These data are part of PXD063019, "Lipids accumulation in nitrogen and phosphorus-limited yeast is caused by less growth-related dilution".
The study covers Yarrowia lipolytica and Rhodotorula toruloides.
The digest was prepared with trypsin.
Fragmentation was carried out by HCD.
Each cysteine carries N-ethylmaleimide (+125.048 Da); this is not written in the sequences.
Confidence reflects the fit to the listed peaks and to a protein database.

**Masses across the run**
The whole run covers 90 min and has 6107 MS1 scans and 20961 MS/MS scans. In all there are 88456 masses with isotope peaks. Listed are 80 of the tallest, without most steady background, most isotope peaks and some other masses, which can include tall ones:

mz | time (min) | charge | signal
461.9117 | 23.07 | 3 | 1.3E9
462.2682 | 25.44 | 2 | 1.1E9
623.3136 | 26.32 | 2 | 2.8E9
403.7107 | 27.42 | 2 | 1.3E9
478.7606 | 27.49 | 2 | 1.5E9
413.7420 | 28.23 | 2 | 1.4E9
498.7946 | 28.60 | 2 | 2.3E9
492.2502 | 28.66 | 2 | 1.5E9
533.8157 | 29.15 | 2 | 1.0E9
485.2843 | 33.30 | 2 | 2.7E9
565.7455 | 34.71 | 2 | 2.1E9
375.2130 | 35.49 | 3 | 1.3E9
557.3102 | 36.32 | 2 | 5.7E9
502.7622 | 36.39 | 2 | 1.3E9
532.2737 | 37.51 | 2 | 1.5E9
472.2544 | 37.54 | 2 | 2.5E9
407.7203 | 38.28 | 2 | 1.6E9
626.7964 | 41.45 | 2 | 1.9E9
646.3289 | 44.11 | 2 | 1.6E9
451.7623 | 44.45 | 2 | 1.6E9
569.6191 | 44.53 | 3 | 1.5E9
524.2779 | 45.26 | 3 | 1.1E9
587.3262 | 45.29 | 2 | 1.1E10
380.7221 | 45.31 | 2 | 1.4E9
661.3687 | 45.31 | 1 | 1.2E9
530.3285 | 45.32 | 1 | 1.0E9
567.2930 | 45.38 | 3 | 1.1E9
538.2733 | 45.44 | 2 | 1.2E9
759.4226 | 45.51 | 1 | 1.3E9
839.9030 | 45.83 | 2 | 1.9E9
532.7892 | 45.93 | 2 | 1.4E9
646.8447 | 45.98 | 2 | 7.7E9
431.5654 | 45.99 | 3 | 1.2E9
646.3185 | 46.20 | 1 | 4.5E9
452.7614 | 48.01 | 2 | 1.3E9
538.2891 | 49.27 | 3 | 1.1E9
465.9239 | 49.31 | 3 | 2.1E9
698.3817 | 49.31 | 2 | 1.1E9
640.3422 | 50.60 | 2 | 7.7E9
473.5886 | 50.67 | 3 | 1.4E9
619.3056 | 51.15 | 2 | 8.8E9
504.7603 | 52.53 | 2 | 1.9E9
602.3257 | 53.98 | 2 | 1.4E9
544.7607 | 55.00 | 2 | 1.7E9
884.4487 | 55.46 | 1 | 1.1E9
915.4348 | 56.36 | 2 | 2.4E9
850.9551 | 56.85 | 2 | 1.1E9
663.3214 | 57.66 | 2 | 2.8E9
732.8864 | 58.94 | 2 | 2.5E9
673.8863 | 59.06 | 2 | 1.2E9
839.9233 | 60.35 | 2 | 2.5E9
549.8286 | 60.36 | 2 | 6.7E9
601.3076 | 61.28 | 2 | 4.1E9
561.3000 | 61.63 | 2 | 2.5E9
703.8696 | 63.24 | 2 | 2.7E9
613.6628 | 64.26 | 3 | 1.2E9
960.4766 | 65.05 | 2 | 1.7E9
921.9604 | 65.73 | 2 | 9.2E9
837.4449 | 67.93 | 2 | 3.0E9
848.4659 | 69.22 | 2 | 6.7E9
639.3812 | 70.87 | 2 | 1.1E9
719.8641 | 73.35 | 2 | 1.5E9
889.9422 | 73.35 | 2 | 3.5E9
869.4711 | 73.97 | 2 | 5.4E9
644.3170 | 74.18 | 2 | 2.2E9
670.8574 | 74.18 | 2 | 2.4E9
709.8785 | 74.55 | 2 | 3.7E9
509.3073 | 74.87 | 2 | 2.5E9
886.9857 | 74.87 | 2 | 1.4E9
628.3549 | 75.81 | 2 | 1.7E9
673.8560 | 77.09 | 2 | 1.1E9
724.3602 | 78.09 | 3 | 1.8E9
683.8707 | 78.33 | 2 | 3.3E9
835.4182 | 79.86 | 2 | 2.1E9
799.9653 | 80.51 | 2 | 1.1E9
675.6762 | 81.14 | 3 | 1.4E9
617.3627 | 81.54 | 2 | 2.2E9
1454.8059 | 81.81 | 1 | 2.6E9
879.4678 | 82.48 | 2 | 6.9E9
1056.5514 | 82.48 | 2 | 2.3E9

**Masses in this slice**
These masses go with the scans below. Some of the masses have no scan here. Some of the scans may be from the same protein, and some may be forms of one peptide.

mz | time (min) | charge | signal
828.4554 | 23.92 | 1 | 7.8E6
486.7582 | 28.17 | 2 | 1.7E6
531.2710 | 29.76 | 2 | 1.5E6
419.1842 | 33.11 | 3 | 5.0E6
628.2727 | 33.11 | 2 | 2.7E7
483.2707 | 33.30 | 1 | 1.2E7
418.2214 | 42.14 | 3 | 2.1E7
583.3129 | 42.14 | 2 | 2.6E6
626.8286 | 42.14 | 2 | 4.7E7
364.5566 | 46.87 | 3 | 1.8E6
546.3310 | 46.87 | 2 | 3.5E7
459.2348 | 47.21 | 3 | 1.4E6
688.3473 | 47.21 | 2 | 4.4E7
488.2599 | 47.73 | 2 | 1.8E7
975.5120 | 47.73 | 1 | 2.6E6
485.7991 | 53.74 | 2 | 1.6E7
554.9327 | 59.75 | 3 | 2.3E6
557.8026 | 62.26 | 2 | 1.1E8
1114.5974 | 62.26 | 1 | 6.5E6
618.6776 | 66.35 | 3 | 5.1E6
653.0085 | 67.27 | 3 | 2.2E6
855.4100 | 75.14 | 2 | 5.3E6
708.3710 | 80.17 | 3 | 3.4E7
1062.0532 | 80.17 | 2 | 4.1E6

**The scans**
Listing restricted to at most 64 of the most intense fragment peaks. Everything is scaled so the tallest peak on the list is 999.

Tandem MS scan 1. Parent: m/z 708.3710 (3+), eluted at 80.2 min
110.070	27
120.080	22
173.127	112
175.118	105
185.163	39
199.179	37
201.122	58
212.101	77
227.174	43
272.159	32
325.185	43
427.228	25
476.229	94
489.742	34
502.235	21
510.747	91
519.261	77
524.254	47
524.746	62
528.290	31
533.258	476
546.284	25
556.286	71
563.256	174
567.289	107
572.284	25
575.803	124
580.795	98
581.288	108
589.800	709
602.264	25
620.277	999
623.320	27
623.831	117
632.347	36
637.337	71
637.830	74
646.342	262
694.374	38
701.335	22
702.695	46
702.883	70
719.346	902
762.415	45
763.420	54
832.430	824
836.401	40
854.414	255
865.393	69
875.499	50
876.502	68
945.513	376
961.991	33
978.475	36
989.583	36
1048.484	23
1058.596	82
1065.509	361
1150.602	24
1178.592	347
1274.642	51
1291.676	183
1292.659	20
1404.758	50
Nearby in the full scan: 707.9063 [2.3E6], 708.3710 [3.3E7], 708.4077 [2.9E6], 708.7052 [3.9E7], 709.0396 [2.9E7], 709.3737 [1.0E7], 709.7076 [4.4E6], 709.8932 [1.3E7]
Interpreted peaks: 620.277 [y_5+] | 719.346 [y_6+] | 832.430 [y_7+] | 589.800 [b_11++] | 533.258 [b_10++] | 945.513 [y_8+] | 1065.509 [b_10+] | 1178.592 [b_11+] | 646.342 [b_12++] | 854.414 [b_8+] | 1291.676 [b_12+] | 563.256 [y_4+] | 173.127 [a_2+] | 581.288 [b_11-NH3++] | 175.118 [y_1+] | 580.795 [b_11-H2O++] | 1058.596 [y_9+] | 212.101 [int. NP] | 637.830 [b_12-NH3++] | 556.286 [b_5+] | 637.337 [b_12-H2O++] | 702.883 [b_13++] | 524.746 [b_10-NH3++] | 201.122 [b_2+] | 1274.642 [b_12-NH3+] | 1404.758 [b_13+] | 524.254 [b_10-H2O++] | 702.695 [precursor-NH3+++] | 325.185 [int. PNL] | 227.174 [int. LL] | 836.401 [b_8-H2O+] | 694.374 [b_13-NH3++] | 199.179 [int. LL-CO] | 961.991 [y_17++] | 272.159 [b_3+] | 528.290 [a_5+] | 110.070 [H immonium] | 602.264 [y_5-H2O+] | 1150.602 [a_11+] | 1048.484 [b_10-NH3+] | 120.080 [F immonium] | 701.335 [y_6-H2O+]
First choice: SLAFHPSNPNLLLVGSWDR 99%
Source protein: RHTO0S13e04346g1_1 (RHTO0S_13e04346g, A0A061BAL4)

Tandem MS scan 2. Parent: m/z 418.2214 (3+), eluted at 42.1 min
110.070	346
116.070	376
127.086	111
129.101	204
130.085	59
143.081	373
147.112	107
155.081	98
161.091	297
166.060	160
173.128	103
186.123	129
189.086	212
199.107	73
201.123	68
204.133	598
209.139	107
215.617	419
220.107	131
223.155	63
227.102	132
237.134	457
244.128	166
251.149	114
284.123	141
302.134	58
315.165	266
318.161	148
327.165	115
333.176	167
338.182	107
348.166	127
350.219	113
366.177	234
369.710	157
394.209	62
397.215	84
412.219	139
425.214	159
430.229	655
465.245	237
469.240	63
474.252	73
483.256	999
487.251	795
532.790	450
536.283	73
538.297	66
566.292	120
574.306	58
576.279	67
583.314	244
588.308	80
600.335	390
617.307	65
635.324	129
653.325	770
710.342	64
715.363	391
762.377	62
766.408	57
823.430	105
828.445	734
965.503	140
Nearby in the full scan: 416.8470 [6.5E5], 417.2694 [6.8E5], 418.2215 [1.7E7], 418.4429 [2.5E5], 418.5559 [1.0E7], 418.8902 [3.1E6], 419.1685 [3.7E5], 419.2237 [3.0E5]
Interpreted peaks: 483.256 [y_9++] | 487.251 [y_5+] | 653.325 [b_6+] | 828.445 [y_8+] | 430.229 [y_4+] | 204.133 [y_2+] | 237.134 [int. VH] | 532.790 [y_10++] | 215.617 [y_4++] | 715.363 [y_7+] | 600.335 [y_6+] | 110.070 [H immonium] | 161.091 [a_2+] | 315.165 [y_3-H2O+] | 583.314 [y_11++] | 465.245 [int. VHLD] | 366.177 [int. HLD] | 189.086 [b_2+] | 129.101 [y_1-H2O+] | 333.176 [y_3+] | 244.128 [y_5++] | 425.214 [b_4+] | 318.161 [b_6-H2O++] | 284.123 [int. GPE] | 965.503 [y_9+] | 412.219 [b_8++] | 227.102 [int. PE] | 186.123 [y_2-H2O+] | 327.165 [b_6++] | 251.149 [int. HL] | 350.219 [int. VHL] | 127.086 [int. GP-CO] | 209.139 [int. VH-CO] | 147.112 [y_1+] | 338.182 [int. TVH] | 823.430 [b_8+] | 173.128 [int. TV-CO] | 155.081 [int. GP] | 199.107 [int. PE-CO] | 474.252 [y_9-H2O++] | 201.123 [int. TV] | 538.297 [b_5+] | 469.240 [y_5-H2O+] | 223.155 [int. HL-CO] | 130.085 [y_1-NH3+] | 574.306 [y_11-H2O++] | 766.408 [b_7+]
First choice: STVHLDLGPEGK 99%
Source protein: RHTO0S31e00276g1_1 (RHTO0S_31e00276g, A0A061BIB8)

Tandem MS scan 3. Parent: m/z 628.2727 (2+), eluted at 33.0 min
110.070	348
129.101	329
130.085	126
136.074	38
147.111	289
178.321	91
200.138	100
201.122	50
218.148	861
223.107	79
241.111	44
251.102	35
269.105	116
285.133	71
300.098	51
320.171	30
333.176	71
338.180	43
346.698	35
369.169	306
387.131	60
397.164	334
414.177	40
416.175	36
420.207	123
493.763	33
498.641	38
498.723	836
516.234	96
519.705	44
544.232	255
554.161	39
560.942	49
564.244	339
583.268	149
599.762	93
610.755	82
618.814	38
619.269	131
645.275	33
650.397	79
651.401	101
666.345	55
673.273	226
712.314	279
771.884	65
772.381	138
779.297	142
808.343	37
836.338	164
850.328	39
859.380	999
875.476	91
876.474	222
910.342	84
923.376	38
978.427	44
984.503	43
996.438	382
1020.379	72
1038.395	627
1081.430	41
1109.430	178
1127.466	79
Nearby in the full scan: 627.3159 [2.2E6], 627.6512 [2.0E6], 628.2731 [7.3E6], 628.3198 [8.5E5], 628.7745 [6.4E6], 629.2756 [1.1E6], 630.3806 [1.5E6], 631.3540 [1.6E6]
Interpreted peaks: 859.380 [y_7+] | 218.148 [y_2+] | 498.723 [y_8++] | 1038.395 [b_9+] | 996.438 [y_8+] | 110.070 [H immonium] | 564.244 [y_9++] | 397.164 [b_4+] | 129.101 [y_1-H2O+] | 369.169 [a_4+] | 147.111 [y_1+] | 712.314 [y_6+] | 544.232 [b_5+] | 673.273 [b_6+] | 1109.430 [b_10+] | 836.338 [b_7+] | 583.268 [y_5+] | 619.269 [precursor-H2O++] | 130.085 [y_1-NH3+] | 420.207 [y_4+] | 269.105 [int. MH] | 200.138 [y_2-H2O+] | 516.234 [a_5+] | 599.762 [y_10++] | 223.107 [int. YS-CO] | 1020.379 [b_9-H2O+] | 333.176 [y_3+] | 285.133 [int. HF] | 201.122 [y_2-NH3+] | 519.705 [b_9++] | 241.111 [int. MH-CO] | 978.427 [y_8-H2O+] | 1081.430 [a_10+] | 414.177 [int. HFE] | 136.074 [Y immonium] | 923.376 [b_8+] | 808.343 [a_7+] | 416.175 [int. MHF] | 251.102 [int. YS] | 645.275 [a_6+]
First choice: GAMHFEYSDAK 99%
Source protein: DNA polymerase (FGENESH: predicted gene_1.226, A0A0K3C7E2)

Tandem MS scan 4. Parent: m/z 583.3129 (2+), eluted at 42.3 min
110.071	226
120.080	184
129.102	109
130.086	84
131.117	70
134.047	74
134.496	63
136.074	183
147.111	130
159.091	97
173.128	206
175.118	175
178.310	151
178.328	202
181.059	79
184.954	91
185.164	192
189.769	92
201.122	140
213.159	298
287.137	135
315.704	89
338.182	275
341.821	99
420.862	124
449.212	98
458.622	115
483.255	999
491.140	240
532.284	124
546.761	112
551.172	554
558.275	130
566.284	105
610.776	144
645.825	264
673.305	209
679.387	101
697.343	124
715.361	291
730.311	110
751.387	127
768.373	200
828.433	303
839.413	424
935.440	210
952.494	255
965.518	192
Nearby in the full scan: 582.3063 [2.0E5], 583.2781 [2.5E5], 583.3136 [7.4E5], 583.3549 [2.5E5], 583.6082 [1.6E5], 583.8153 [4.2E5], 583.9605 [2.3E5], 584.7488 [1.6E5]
Relative to scan 2, this peptide measures about 87.03 Da lighter. The two peak together, so the shorter may have broken off the longer in the ion source. The peaks in common include scan 2's y_1+, y_7+, y_8+, y_9+ and y_9++. Shifted by that mass: that scan's b_4+ to 338.182 (b_3+ here), b_6+ to 566.284 (b_5+ here), b_7+ to 679.387 (b_6+ here).
Interpreted peaks: 483.255 [y_9++] | 828.433 [y_8+] | 715.361 [y_7+] | 338.182 [b_3+] | 110.071 [H immonium] | 173.128 [a_2+] | 965.518 [y_9+] | 201.122 [b_2+] | 147.111 [y_1+] | 697.343 [y_7-H2O+] | 129.102 [y_1-H2O+] | 566.284 [b_5+] | 679.387 [b_6+] | 130.086 [y_1-NH3+]
First choice: TVHLDLGPEGK 99%
Source protein: RHTO0S31e00276g1_1 (RHTO0S_31e00276g, A0A061BIB8)

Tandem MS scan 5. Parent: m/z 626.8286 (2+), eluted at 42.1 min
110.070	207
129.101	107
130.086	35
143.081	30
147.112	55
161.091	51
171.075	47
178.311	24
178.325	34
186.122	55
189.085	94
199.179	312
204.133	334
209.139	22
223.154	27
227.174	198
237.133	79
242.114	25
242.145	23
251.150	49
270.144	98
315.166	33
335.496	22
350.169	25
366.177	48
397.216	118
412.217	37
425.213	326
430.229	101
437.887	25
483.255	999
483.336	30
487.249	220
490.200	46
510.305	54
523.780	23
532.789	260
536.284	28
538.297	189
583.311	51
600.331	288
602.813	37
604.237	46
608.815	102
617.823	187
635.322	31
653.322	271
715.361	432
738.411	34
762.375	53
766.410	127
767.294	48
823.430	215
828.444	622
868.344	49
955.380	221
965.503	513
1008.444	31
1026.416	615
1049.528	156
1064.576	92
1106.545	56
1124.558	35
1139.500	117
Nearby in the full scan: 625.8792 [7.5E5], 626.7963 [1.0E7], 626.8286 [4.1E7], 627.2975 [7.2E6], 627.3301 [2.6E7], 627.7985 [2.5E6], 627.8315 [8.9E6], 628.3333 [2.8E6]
The same neutral mass as scan 2, at another charge and at about the same time. Shared peaks include that scan's y_5+, y_6+, y_7+, y_8+, y_9+, y_9++, y_10++ and y_11++.
Interpreted peaks: 483.255 [y_9++] | 828.444 [y_8+] | 965.503 [y_9+] | 715.361 [y_7+] | 204.133 [y_2+] | 425.213 [b_4+] | 600.331 [y_6+] | 653.322 [b_6+] | 532.789 [y_10++] | 487.249 [y_5+] | 823.430 [b_8+] | 110.070 [H immonium] | 538.297 [b_5+] | 617.823 [precursor-H2O++] | 1049.528 [b_10+] | 766.410 [b_7+] | 397.216 [a_4+] | 129.101 [y_1-H2O+] | 430.229 [y_4+] | 270.144 [b_3-H2O+] | 189.085 [b_2+] | 1064.576 [y_10+] | 237.133 [int. VH] | 1106.545 [b_11+] | 147.112 [y_1+] | 186.122 [y_2-H2O+] | 510.305 [a_5+] | 583.311 [y_11++] | 161.091 [a_2+] | 251.150 [int. HL] | 366.177 [int. HLD] | 171.075 [b_2-H2O+] | 412.217 [b_8++] | 130.086 [y_1-NH3+] | 738.411 [a_7+] | 315.166 [y_3-H2O+] | 223.154 [int. HL-CO] | 523.780 [y_10-H2O++] | 209.139 [int. VH-CO]
First choice: STVHLDLGPEGK 99%
Source protein: RHTO0S31e00276g1_1 (RHTO0S_31e00276g, A0A061BIB8)
Likely also present: ILASTYNCDK, charge 2, m/z 626.80; its peaks: 227.174 [b_2+] | 604.237 [y_4+] | 868.344 [y_6+] | 955.380 [y_7+] | 1026.416 [y_8+] | 1139.500 [y_9+]

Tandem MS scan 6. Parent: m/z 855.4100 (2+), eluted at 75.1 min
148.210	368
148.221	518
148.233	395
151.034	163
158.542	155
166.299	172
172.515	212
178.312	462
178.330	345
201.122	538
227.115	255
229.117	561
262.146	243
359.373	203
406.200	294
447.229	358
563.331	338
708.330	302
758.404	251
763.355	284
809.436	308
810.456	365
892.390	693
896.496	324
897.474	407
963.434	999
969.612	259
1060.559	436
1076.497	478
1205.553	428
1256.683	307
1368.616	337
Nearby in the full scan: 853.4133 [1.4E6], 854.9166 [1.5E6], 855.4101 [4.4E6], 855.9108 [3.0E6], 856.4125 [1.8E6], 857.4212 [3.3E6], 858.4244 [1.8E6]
Interpreted peaks: 963.434 [y_9+] | 892.390 [y_8+] | 229.117 [b_2+] | 201.122 [a_2+] | 1205.553 [y_11+] | 447.229 [y_4+] | 1368.616 [y_12+] | 763.355 [y_7+]
First choice: VELYELAENAMGQSR 99%
Source protein: Fe2OG dioxygenase domain-containing protein (FGENESH: predicted gene_1.689, A0A0K3C7M7)

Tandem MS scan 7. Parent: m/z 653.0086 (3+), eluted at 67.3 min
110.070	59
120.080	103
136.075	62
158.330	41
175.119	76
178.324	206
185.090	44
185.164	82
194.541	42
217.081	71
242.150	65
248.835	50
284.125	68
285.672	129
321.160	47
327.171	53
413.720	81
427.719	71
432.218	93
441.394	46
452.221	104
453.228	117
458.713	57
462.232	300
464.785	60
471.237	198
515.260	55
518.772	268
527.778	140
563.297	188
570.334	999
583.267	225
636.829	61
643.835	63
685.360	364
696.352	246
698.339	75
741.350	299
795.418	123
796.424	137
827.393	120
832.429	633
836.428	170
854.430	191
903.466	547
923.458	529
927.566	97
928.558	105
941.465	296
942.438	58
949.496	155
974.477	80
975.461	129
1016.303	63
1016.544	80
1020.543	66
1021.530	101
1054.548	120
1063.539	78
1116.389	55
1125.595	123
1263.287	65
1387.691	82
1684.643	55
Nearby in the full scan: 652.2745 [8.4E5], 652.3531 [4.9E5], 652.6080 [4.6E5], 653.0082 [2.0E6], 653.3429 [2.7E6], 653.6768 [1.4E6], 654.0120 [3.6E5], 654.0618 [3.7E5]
Interpreted peaks: 570.334 [y_5+] | 832.429 [y_7+] | 903.466 [y_8+] | 923.458 [b_9-H2O+] | 685.360 [y_6+] | 462.232 [b_9-H2O++] | 741.350 [b_7+] | 941.465 [b_9+] | 518.772 [b_10-H2O++] | 471.237 [b_9++] | 854.430 [b_8+] | 563.297 [b_11++] | 836.428 [b_8-H2O+] | 527.778 [b_10++] | 285.672 [y_5++] | 1125.595 [b_11+] | 1054.548 [b_10+] | 120.080 [F immonium] | 432.218 [b_4+] | 1387.691 [b_13+] | 1016.544 [y_9+] | 175.119 [y_1+] | 427.719 [b_8++] | 284.125 [int. DPA] | 636.829 [b_12++] | 185.090 [int. SP]
First choice: SRTSPPDLSLAFDPAQVR 99%
Source protein: Fe2OG dioxygenase domain-containing protein (FGENESH: predicted gene_1.689, A0A0K3C7M7)

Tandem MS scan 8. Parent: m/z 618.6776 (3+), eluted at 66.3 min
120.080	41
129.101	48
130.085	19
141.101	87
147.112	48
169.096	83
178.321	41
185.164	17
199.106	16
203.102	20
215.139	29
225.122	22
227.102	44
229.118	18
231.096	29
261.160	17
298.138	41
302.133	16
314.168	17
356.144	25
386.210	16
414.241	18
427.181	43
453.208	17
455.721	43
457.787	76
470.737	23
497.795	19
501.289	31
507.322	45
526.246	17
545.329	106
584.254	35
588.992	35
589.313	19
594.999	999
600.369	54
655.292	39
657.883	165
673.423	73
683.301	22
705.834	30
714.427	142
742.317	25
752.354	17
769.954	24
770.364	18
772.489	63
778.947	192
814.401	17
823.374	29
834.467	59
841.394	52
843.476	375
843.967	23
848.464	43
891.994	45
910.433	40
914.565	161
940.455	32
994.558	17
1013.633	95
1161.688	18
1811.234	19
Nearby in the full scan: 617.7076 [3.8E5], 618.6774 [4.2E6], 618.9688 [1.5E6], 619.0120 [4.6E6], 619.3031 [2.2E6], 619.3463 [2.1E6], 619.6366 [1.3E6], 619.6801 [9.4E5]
Interpreted peaks: none
First choice: no peptide assigned

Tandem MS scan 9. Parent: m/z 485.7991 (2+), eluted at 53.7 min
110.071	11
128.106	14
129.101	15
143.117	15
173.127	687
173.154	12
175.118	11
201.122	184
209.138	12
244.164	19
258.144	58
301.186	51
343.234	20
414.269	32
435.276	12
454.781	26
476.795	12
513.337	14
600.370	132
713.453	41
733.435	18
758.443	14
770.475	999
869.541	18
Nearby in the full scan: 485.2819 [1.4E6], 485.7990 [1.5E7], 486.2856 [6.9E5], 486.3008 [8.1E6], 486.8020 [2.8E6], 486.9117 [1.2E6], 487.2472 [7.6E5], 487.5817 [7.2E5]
Interpreted peaks: 770.475 [y_8+] | 173.127 [a_2+] | 201.122 [b_2+] | 600.370 [y_6+] | 258.144 [b_3+] | 301.186 [y_3+] | 713.453 [y_7+] | 414.269 [y_4+] | 244.164 [y_2+] | 869.541 [y_9+] | 129.101 [y_1-H2O+] | 513.337 [y_5+] | 476.795 [precursor-H2O++] | 435.276 [y_9++]
First choice: TVGISVLGPK 99%
Source protein: RHTO0S31e00276g1_1 (RHTO0S_31e00276g, A0A061BIB8)

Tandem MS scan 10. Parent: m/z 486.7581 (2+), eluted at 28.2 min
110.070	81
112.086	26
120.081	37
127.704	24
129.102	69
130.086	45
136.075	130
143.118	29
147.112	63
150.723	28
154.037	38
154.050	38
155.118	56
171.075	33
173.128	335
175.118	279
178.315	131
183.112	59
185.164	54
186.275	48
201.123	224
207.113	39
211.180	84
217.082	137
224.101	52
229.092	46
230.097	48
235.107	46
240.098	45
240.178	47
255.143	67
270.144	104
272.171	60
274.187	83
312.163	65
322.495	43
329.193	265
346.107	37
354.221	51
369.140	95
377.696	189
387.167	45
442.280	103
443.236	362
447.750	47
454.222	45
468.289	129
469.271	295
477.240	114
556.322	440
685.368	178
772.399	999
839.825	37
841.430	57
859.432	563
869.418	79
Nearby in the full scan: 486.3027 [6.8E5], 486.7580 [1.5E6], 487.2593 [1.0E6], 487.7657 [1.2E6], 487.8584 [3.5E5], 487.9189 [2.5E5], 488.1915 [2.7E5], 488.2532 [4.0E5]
Interpreted peaks: 772.399 [y_7+] | 859.432 [y_8+] | 556.322 [y_5+] | 443.236 [y_4+] | 173.128 [a_2+] | 175.118 [y_1+] | 329.193 [y_3+] | 201.123 [b_2+] | 377.696 [y_7-H2O++] | 685.368 [y_6+] | 217.082 [int. SE] | 270.144 [b_3-H2O+] | 312.163 [y_3-NH3+] | 183.112 [b_2-H2O+] | 841.430 [y_8-H2O+] | 112.086 [R-NH3 immonium]
First choice: LSSELNPGR 99%
Source protein: RHTO0S31e00276g1_1 (RHTO0S_31e00276g, A0A061BIB8)

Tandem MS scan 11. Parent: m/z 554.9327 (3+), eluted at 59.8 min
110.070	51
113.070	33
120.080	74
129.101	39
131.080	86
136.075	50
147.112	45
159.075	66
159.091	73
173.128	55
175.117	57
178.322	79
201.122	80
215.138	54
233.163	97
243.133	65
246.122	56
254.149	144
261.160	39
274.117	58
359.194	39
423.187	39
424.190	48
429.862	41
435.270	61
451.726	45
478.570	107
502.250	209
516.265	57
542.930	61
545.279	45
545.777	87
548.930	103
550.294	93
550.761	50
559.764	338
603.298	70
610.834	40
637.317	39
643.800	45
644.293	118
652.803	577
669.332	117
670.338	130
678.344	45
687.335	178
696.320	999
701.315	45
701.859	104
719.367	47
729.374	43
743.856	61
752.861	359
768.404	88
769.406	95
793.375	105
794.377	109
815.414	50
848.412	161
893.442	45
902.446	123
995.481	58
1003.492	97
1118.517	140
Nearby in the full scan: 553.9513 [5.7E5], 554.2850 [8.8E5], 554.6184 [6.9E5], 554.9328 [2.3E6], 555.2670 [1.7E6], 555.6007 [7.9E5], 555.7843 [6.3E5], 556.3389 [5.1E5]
Interpreted peaks: 696.320 [y_11++] | 652.803 [y_10++] | 752.861 [y_12++] | 559.764 [y_9++] | 502.250 [y_8++] | 254.149 [b_3-H2O+] | 1118.517 [y_9+] | 902.446 [y_7+] | 644.293 [y_10-NH3++] | 794.377 [y_13-H2O++] | 548.930 [precursor-H2O+++] | 233.163 [int. FL-CO] | 1003.492 [y_8+] | 550.294 [y_4+] | 131.080 [a_2+] | 201.122 [int. LS] | 120.080 [F immonium] | 159.091 [W immonium] | 159.075 [b_2+] | 743.856 [y_12-H2O++] | 435.270 [y_3+] | 274.117 [int. SW] | 175.117 [y_1+] | 246.122 [int. SW-CO] | 173.128 [int. LS-CO] | 215.138 [int. TL] | 110.070 [H immonium] | 815.414 [y_6+] | 550.761 [y_9-H2O++] | 643.800 [y_10-H2O++] | 451.726 [y_7++] | 359.194 [b_4+] | 261.160 [int. FL]
First choice: GTLSWDTSQHDFLR 99%
Source protein: RHTO0S31e00276g1_1 (RHTO0S_31e00276g, A0A061BIB8)

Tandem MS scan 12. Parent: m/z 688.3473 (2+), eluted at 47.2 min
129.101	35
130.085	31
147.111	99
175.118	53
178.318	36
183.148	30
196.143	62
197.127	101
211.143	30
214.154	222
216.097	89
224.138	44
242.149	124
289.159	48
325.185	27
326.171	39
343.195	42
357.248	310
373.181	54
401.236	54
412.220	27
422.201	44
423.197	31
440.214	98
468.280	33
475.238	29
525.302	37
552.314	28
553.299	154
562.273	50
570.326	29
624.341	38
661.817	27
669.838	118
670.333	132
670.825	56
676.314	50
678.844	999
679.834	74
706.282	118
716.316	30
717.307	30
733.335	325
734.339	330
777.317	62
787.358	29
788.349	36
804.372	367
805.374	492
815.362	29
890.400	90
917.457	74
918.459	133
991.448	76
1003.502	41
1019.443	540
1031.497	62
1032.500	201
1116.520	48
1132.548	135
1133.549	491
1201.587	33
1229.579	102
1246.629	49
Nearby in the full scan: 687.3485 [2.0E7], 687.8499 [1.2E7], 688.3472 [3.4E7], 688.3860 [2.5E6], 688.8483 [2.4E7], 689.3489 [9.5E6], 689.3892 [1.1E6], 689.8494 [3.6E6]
Interpreted peaks: 678.844 [precursor-NH3++] | 805.374 [y_7+ iso1] | 1133.549 [y_10+ iso1] | 804.372 [y_7+] | 734.339 [y_6+ iso1] | 733.335 [y_6+] | 214.154 [a_2+] | 1032.500 [y_9+ iso1] | 553.299 [b_5-NH3+] | 1132.548 [y_10+] | 918.459 [y_8+ iso1] | 242.149 [b_2+] | 440.214 [b_4-NH3+] | 216.097 [int. TN] | 917.457 [y_8+] | 1031.497 [y_9+] | 175.118 [y_1+] | 676.314 [y_5+] | 562.273 [y_4+] | 289.159 [y_2+] | 224.138 [b_2-H2O+] | 343.195 [b_3+] | 326.171 [b_3-NH3+] | 624.341 [b_6-NH3+] | 716.316 [y_6-NH3+] | 570.326 [b_5+] | 787.358 [y_7-NH3+] | 475.238 [y_3+] | 552.314 [b_5-H2O+] | 325.185 [b_3-H2O+]
First choice: QLTNLAGNSWNR isolated at M+2 90%
Source protein: DNA polymerase (FGENESH: predicted gene_1.226, A0A0K3C7E2)

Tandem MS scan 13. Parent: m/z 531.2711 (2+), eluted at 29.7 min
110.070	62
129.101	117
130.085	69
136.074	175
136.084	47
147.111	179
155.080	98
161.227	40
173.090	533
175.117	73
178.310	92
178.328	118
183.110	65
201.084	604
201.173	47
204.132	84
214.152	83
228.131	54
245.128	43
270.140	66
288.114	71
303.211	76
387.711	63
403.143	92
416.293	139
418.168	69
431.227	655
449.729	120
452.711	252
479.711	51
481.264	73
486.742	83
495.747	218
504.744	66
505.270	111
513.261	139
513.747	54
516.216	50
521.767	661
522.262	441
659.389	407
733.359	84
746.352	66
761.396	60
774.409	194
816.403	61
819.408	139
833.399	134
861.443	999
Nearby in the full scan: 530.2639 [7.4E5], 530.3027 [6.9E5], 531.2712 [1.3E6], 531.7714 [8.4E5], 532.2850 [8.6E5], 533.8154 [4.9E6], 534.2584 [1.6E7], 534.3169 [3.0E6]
Interpreted peaks: 861.443 [y_7+] | 431.227 [y_7++] | 201.084 [b_2+] | 173.090 [a_2+] | 522.262 [precursor-H2O++] | 659.389 [y_5+] | 495.747 [y_8++] | 774.409 [y_6+] | 147.111 [y_1+] | 416.293 [y_3+] | 129.101 [y_1-H2O+] | 403.143 [b_4+] | 486.742 [y_8-H2O++] | 303.211 [y_2+] | 288.114 [b_3+] | 130.085 [y_1-NH3+] | 387.711 [y_6++]
First choice: AESDGWLRK 99%
Source protein: Dopey, N-terminal-domain containing protein (FGENESH: predicted gene_2.245, A0A0K3C9K5)

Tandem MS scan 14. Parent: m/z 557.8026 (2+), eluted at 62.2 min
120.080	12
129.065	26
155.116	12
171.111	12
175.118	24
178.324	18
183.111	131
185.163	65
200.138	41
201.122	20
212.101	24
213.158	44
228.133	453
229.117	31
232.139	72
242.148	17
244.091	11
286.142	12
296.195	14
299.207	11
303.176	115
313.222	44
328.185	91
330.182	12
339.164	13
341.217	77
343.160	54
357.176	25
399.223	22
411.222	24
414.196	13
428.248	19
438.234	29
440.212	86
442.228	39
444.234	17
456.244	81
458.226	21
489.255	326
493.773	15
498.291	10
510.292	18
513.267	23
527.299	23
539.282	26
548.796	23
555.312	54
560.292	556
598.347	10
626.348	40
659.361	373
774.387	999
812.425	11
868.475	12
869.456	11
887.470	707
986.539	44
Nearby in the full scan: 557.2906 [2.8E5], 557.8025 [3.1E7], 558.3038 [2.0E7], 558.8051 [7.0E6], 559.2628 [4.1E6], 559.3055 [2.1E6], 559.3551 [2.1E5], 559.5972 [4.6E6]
Interpreted peaks: 774.387 [y_7+] | 887.470 [y_8+] | 560.292 [y_5+] | 228.133 [b_3+] | 659.361 [y_6+] | 489.255 [y_4+] | 303.176 [y_3+] | 328.185 [int. VLD] | 456.244 [b_5+] | 341.217 [b_4+] | 232.139 [y_2+] | 185.163 [int. VL-CO] | 555.312 [b_6+] | 986.539 [y_9+] | 313.222 [a_4+] | 213.158 [int. VL] | 200.138 [a_3+] | 626.348 [b_7+] | 229.117 [int. LD] | 438.234 [b_5-H2O+] | 129.065 [b_2+] | 175.118 [y_1+] | 548.796 [precursor-H2O++] | 399.223 [int. AVLD] | 201.122 [int. LD-CO] | 428.248 [a_5+] | 444.234 [y_8++] | 493.773 [y_9++] | 330.182 [y_6++] | 171.111 [int. AV] | 812.425 [b_8+] | 869.456 [y_8-H2O+]
First choice: GAVLDVAWAGR 99%
Source protein: RHTO0S13e04346g1_1 (RHTO0S_13e04346g, A0A061BAL4)

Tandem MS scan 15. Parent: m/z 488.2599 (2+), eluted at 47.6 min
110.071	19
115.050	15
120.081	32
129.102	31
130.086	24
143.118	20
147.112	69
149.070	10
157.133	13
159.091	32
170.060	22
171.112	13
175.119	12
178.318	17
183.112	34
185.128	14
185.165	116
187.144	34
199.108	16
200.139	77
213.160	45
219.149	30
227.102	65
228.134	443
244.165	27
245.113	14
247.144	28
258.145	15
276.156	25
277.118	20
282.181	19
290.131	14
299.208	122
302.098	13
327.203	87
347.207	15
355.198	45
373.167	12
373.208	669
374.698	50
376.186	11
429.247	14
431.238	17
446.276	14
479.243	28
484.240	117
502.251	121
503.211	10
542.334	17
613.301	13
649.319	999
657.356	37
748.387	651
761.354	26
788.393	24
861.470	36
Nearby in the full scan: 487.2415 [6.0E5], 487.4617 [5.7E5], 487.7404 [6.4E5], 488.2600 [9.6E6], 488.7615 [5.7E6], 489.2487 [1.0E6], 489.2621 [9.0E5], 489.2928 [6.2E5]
Interpreted peaks: 649.319 [y_5+] | 373.208 [y_3+] | 748.387 [y_6+] | 228.134 [b_3+] | 299.208 [a_4+] | 502.251 [y_4+] | 484.240 [y_4-H2O+] | 185.165 [int. LV-CO] | 327.203 [b_4+] | 200.139 [a_3+] | 147.112 [y_1+] | 227.102 [int. EP] | 374.698 [y_6++] | 355.198 [y_3-H2O+] | 213.160 [int. LV] | 861.470 [y_7+] | 120.081 [F immonium] | 129.102 [y_1-H2O+] | 219.149 [int. VF-CO] | 247.144 [int. VF] | 276.156 [y_2+] | 130.086 [y_1-NH3+] | 143.118 [int. GL-CO] | 277.118 [int. FE] | 431.238 [y_7++] | 199.108 [int. EP-CO] | 258.145 [y_2-H2O+] | 115.050 [b_2+] | 171.112 [int. GL] | 376.186 [int. VFE] | 503.211 [int. FEPE]
First choice: GGLVFEPEK 99%
Source protein: DNA polymerase (FGENESH: predicted gene_1.226, A0A0K3C7E2)

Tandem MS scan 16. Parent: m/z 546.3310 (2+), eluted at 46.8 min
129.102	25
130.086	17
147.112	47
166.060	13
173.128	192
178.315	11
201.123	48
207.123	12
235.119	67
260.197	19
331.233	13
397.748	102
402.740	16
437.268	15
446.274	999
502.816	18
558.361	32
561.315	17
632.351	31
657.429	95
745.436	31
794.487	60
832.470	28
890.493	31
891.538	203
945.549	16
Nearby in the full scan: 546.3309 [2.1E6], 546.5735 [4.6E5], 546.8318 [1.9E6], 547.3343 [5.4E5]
Interpreted peaks: 446.274 [y_8++] | 891.538 [y_8+] | 173.128 [a_2+] | 397.748 [y_7++] | 657.429 [y_6+] | 235.119 [int. PH] | 794.487 [y_7+] | 201.123 [b_2+] | 147.112 [y_1+] | 558.361 [y_5+] | 632.351 [int. PHVQVA] | 832.470 [b_8+] | 129.102 [y_1-H2O+] | 260.197 [y_2+] | 502.816 [y_9++] | 130.086 [y_1-NH3+] | 561.315 [int. PHVQV] | 945.549 [b_9+] | 331.233 [y_3+] | 207.123 [int. PH-CO]
First choice: SLPHVQVALK 99%
Source protein: DNA polymerase (FGENESH: predicted gene_1.226, A0A0K3C7E2)

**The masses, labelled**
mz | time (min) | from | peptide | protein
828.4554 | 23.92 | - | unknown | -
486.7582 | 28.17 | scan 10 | LSSELNPGR | RHTO0S31e00276g1_1 (A0A061BIB8)
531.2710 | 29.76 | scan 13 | AESDGWLRK | Dopey, N-terminal-domain containing protein (A0A0K3C9K5)
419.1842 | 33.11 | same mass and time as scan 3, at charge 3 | GAMHFEYSDAK | DNA polymerase (A0A0K3C7E2)
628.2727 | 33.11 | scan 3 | GAMHFEYSDAK | DNA polymerase (A0A0K3C7E2)
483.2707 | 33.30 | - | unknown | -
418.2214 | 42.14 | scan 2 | STVHLDLGPEGK | RHTO0S31e00276g1_1 (A0A061BIB8)
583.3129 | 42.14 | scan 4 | TVHLDLGPEGK | RHTO0S31e00276g1_1 (A0A061BIB8)
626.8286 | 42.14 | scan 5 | STVHLDLGPEGK | RHTO0S31e00276g1_1 (A0A061BIB8)
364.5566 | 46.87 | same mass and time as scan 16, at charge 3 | SLPHVQVALK | DNA polymerase (A0A0K3C7E2)
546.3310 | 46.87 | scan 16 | SLPHVQVALK | DNA polymerase (A0A0K3C7E2)
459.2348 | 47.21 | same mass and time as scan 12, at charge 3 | QLTNLAGNSWNR isolated at M+2 | DNA polymerase (A0A0K3C7E2)
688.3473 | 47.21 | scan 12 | QLTNLAGNSWNR isolated at M+2 | DNA polymerase (A0A0K3C7E2)
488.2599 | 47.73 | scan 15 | GGLVFEPEK | DNA polymerase (A0A0K3C7E2)
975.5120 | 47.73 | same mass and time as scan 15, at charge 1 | GGLVFEPEK | DNA polymerase (A0A0K3C7E2)
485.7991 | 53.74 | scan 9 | TVGISVLGPK | RHTO0S31e00276g1_1 (A0A061BIB8)
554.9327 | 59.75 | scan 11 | GTLSWDTSQHDFLR | RHTO0S31e00276g1_1 (A0A061BIB8)
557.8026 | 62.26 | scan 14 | GAVLDVAWAGR | RHTO0S13e04346g1_1 (A0A061BAL4)
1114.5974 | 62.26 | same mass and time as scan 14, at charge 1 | GAVLDVAWAGR | RHTO0S13e04346g1_1 (A0A061BAL4)
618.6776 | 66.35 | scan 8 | unknown | -
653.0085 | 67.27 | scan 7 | SRTSPPDLSLAFDPAQVR | Fe2OG dioxygenase domain-containing protein (A0A0K3C7M7)
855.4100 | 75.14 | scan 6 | VELYELAENAMGQSR | Fe2OG dioxygenase domain-containing protein (A0A0K3C7M7)
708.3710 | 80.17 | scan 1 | SLAFHPSNPNLLLVGSWDR | RHTO0S13e04346g1_1 (A0A061BAL4)
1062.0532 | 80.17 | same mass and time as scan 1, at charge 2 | SLAFHPSNPNLLLVGSWDR | RHTO0S13e04346g1_1 (A0A061BAL4)

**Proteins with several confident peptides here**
- Scans 1 and 14: 2 peptides of RHTO0S13e04346g1_1 (RHTO0S_13e04346g, A0A061BAL4). These scans cover residues 18-36 and 56-66 of its 348 residues.
- Scans 2, 4, 5, 9, 10 and 11: 5 peptides of RHTO0S31e00276g1_1 (RHTO0S_31e00276g, A0A061BIB8). These scans cover residues 62-73, 80-88, 112-125 and 202-211 of its 249 residues.
- Scans 3, 12, 15 and 16: 4 peptides of DNA polymerase (FGENESH: predicted gene_1.226, A0A0K3C7E2). These scans cover residues 864-875, 944-952, 1250-1259 and 1473-1483 of its 1555 residues.
- Scans 6 and 7: 2 peptides of Fe2OG dioxygenase domain-containing protein (FGENESH: predicted gene_1.689, A0A0K3C7M7). These scans cover residues 28-45 and 73-87 of its 418 residues.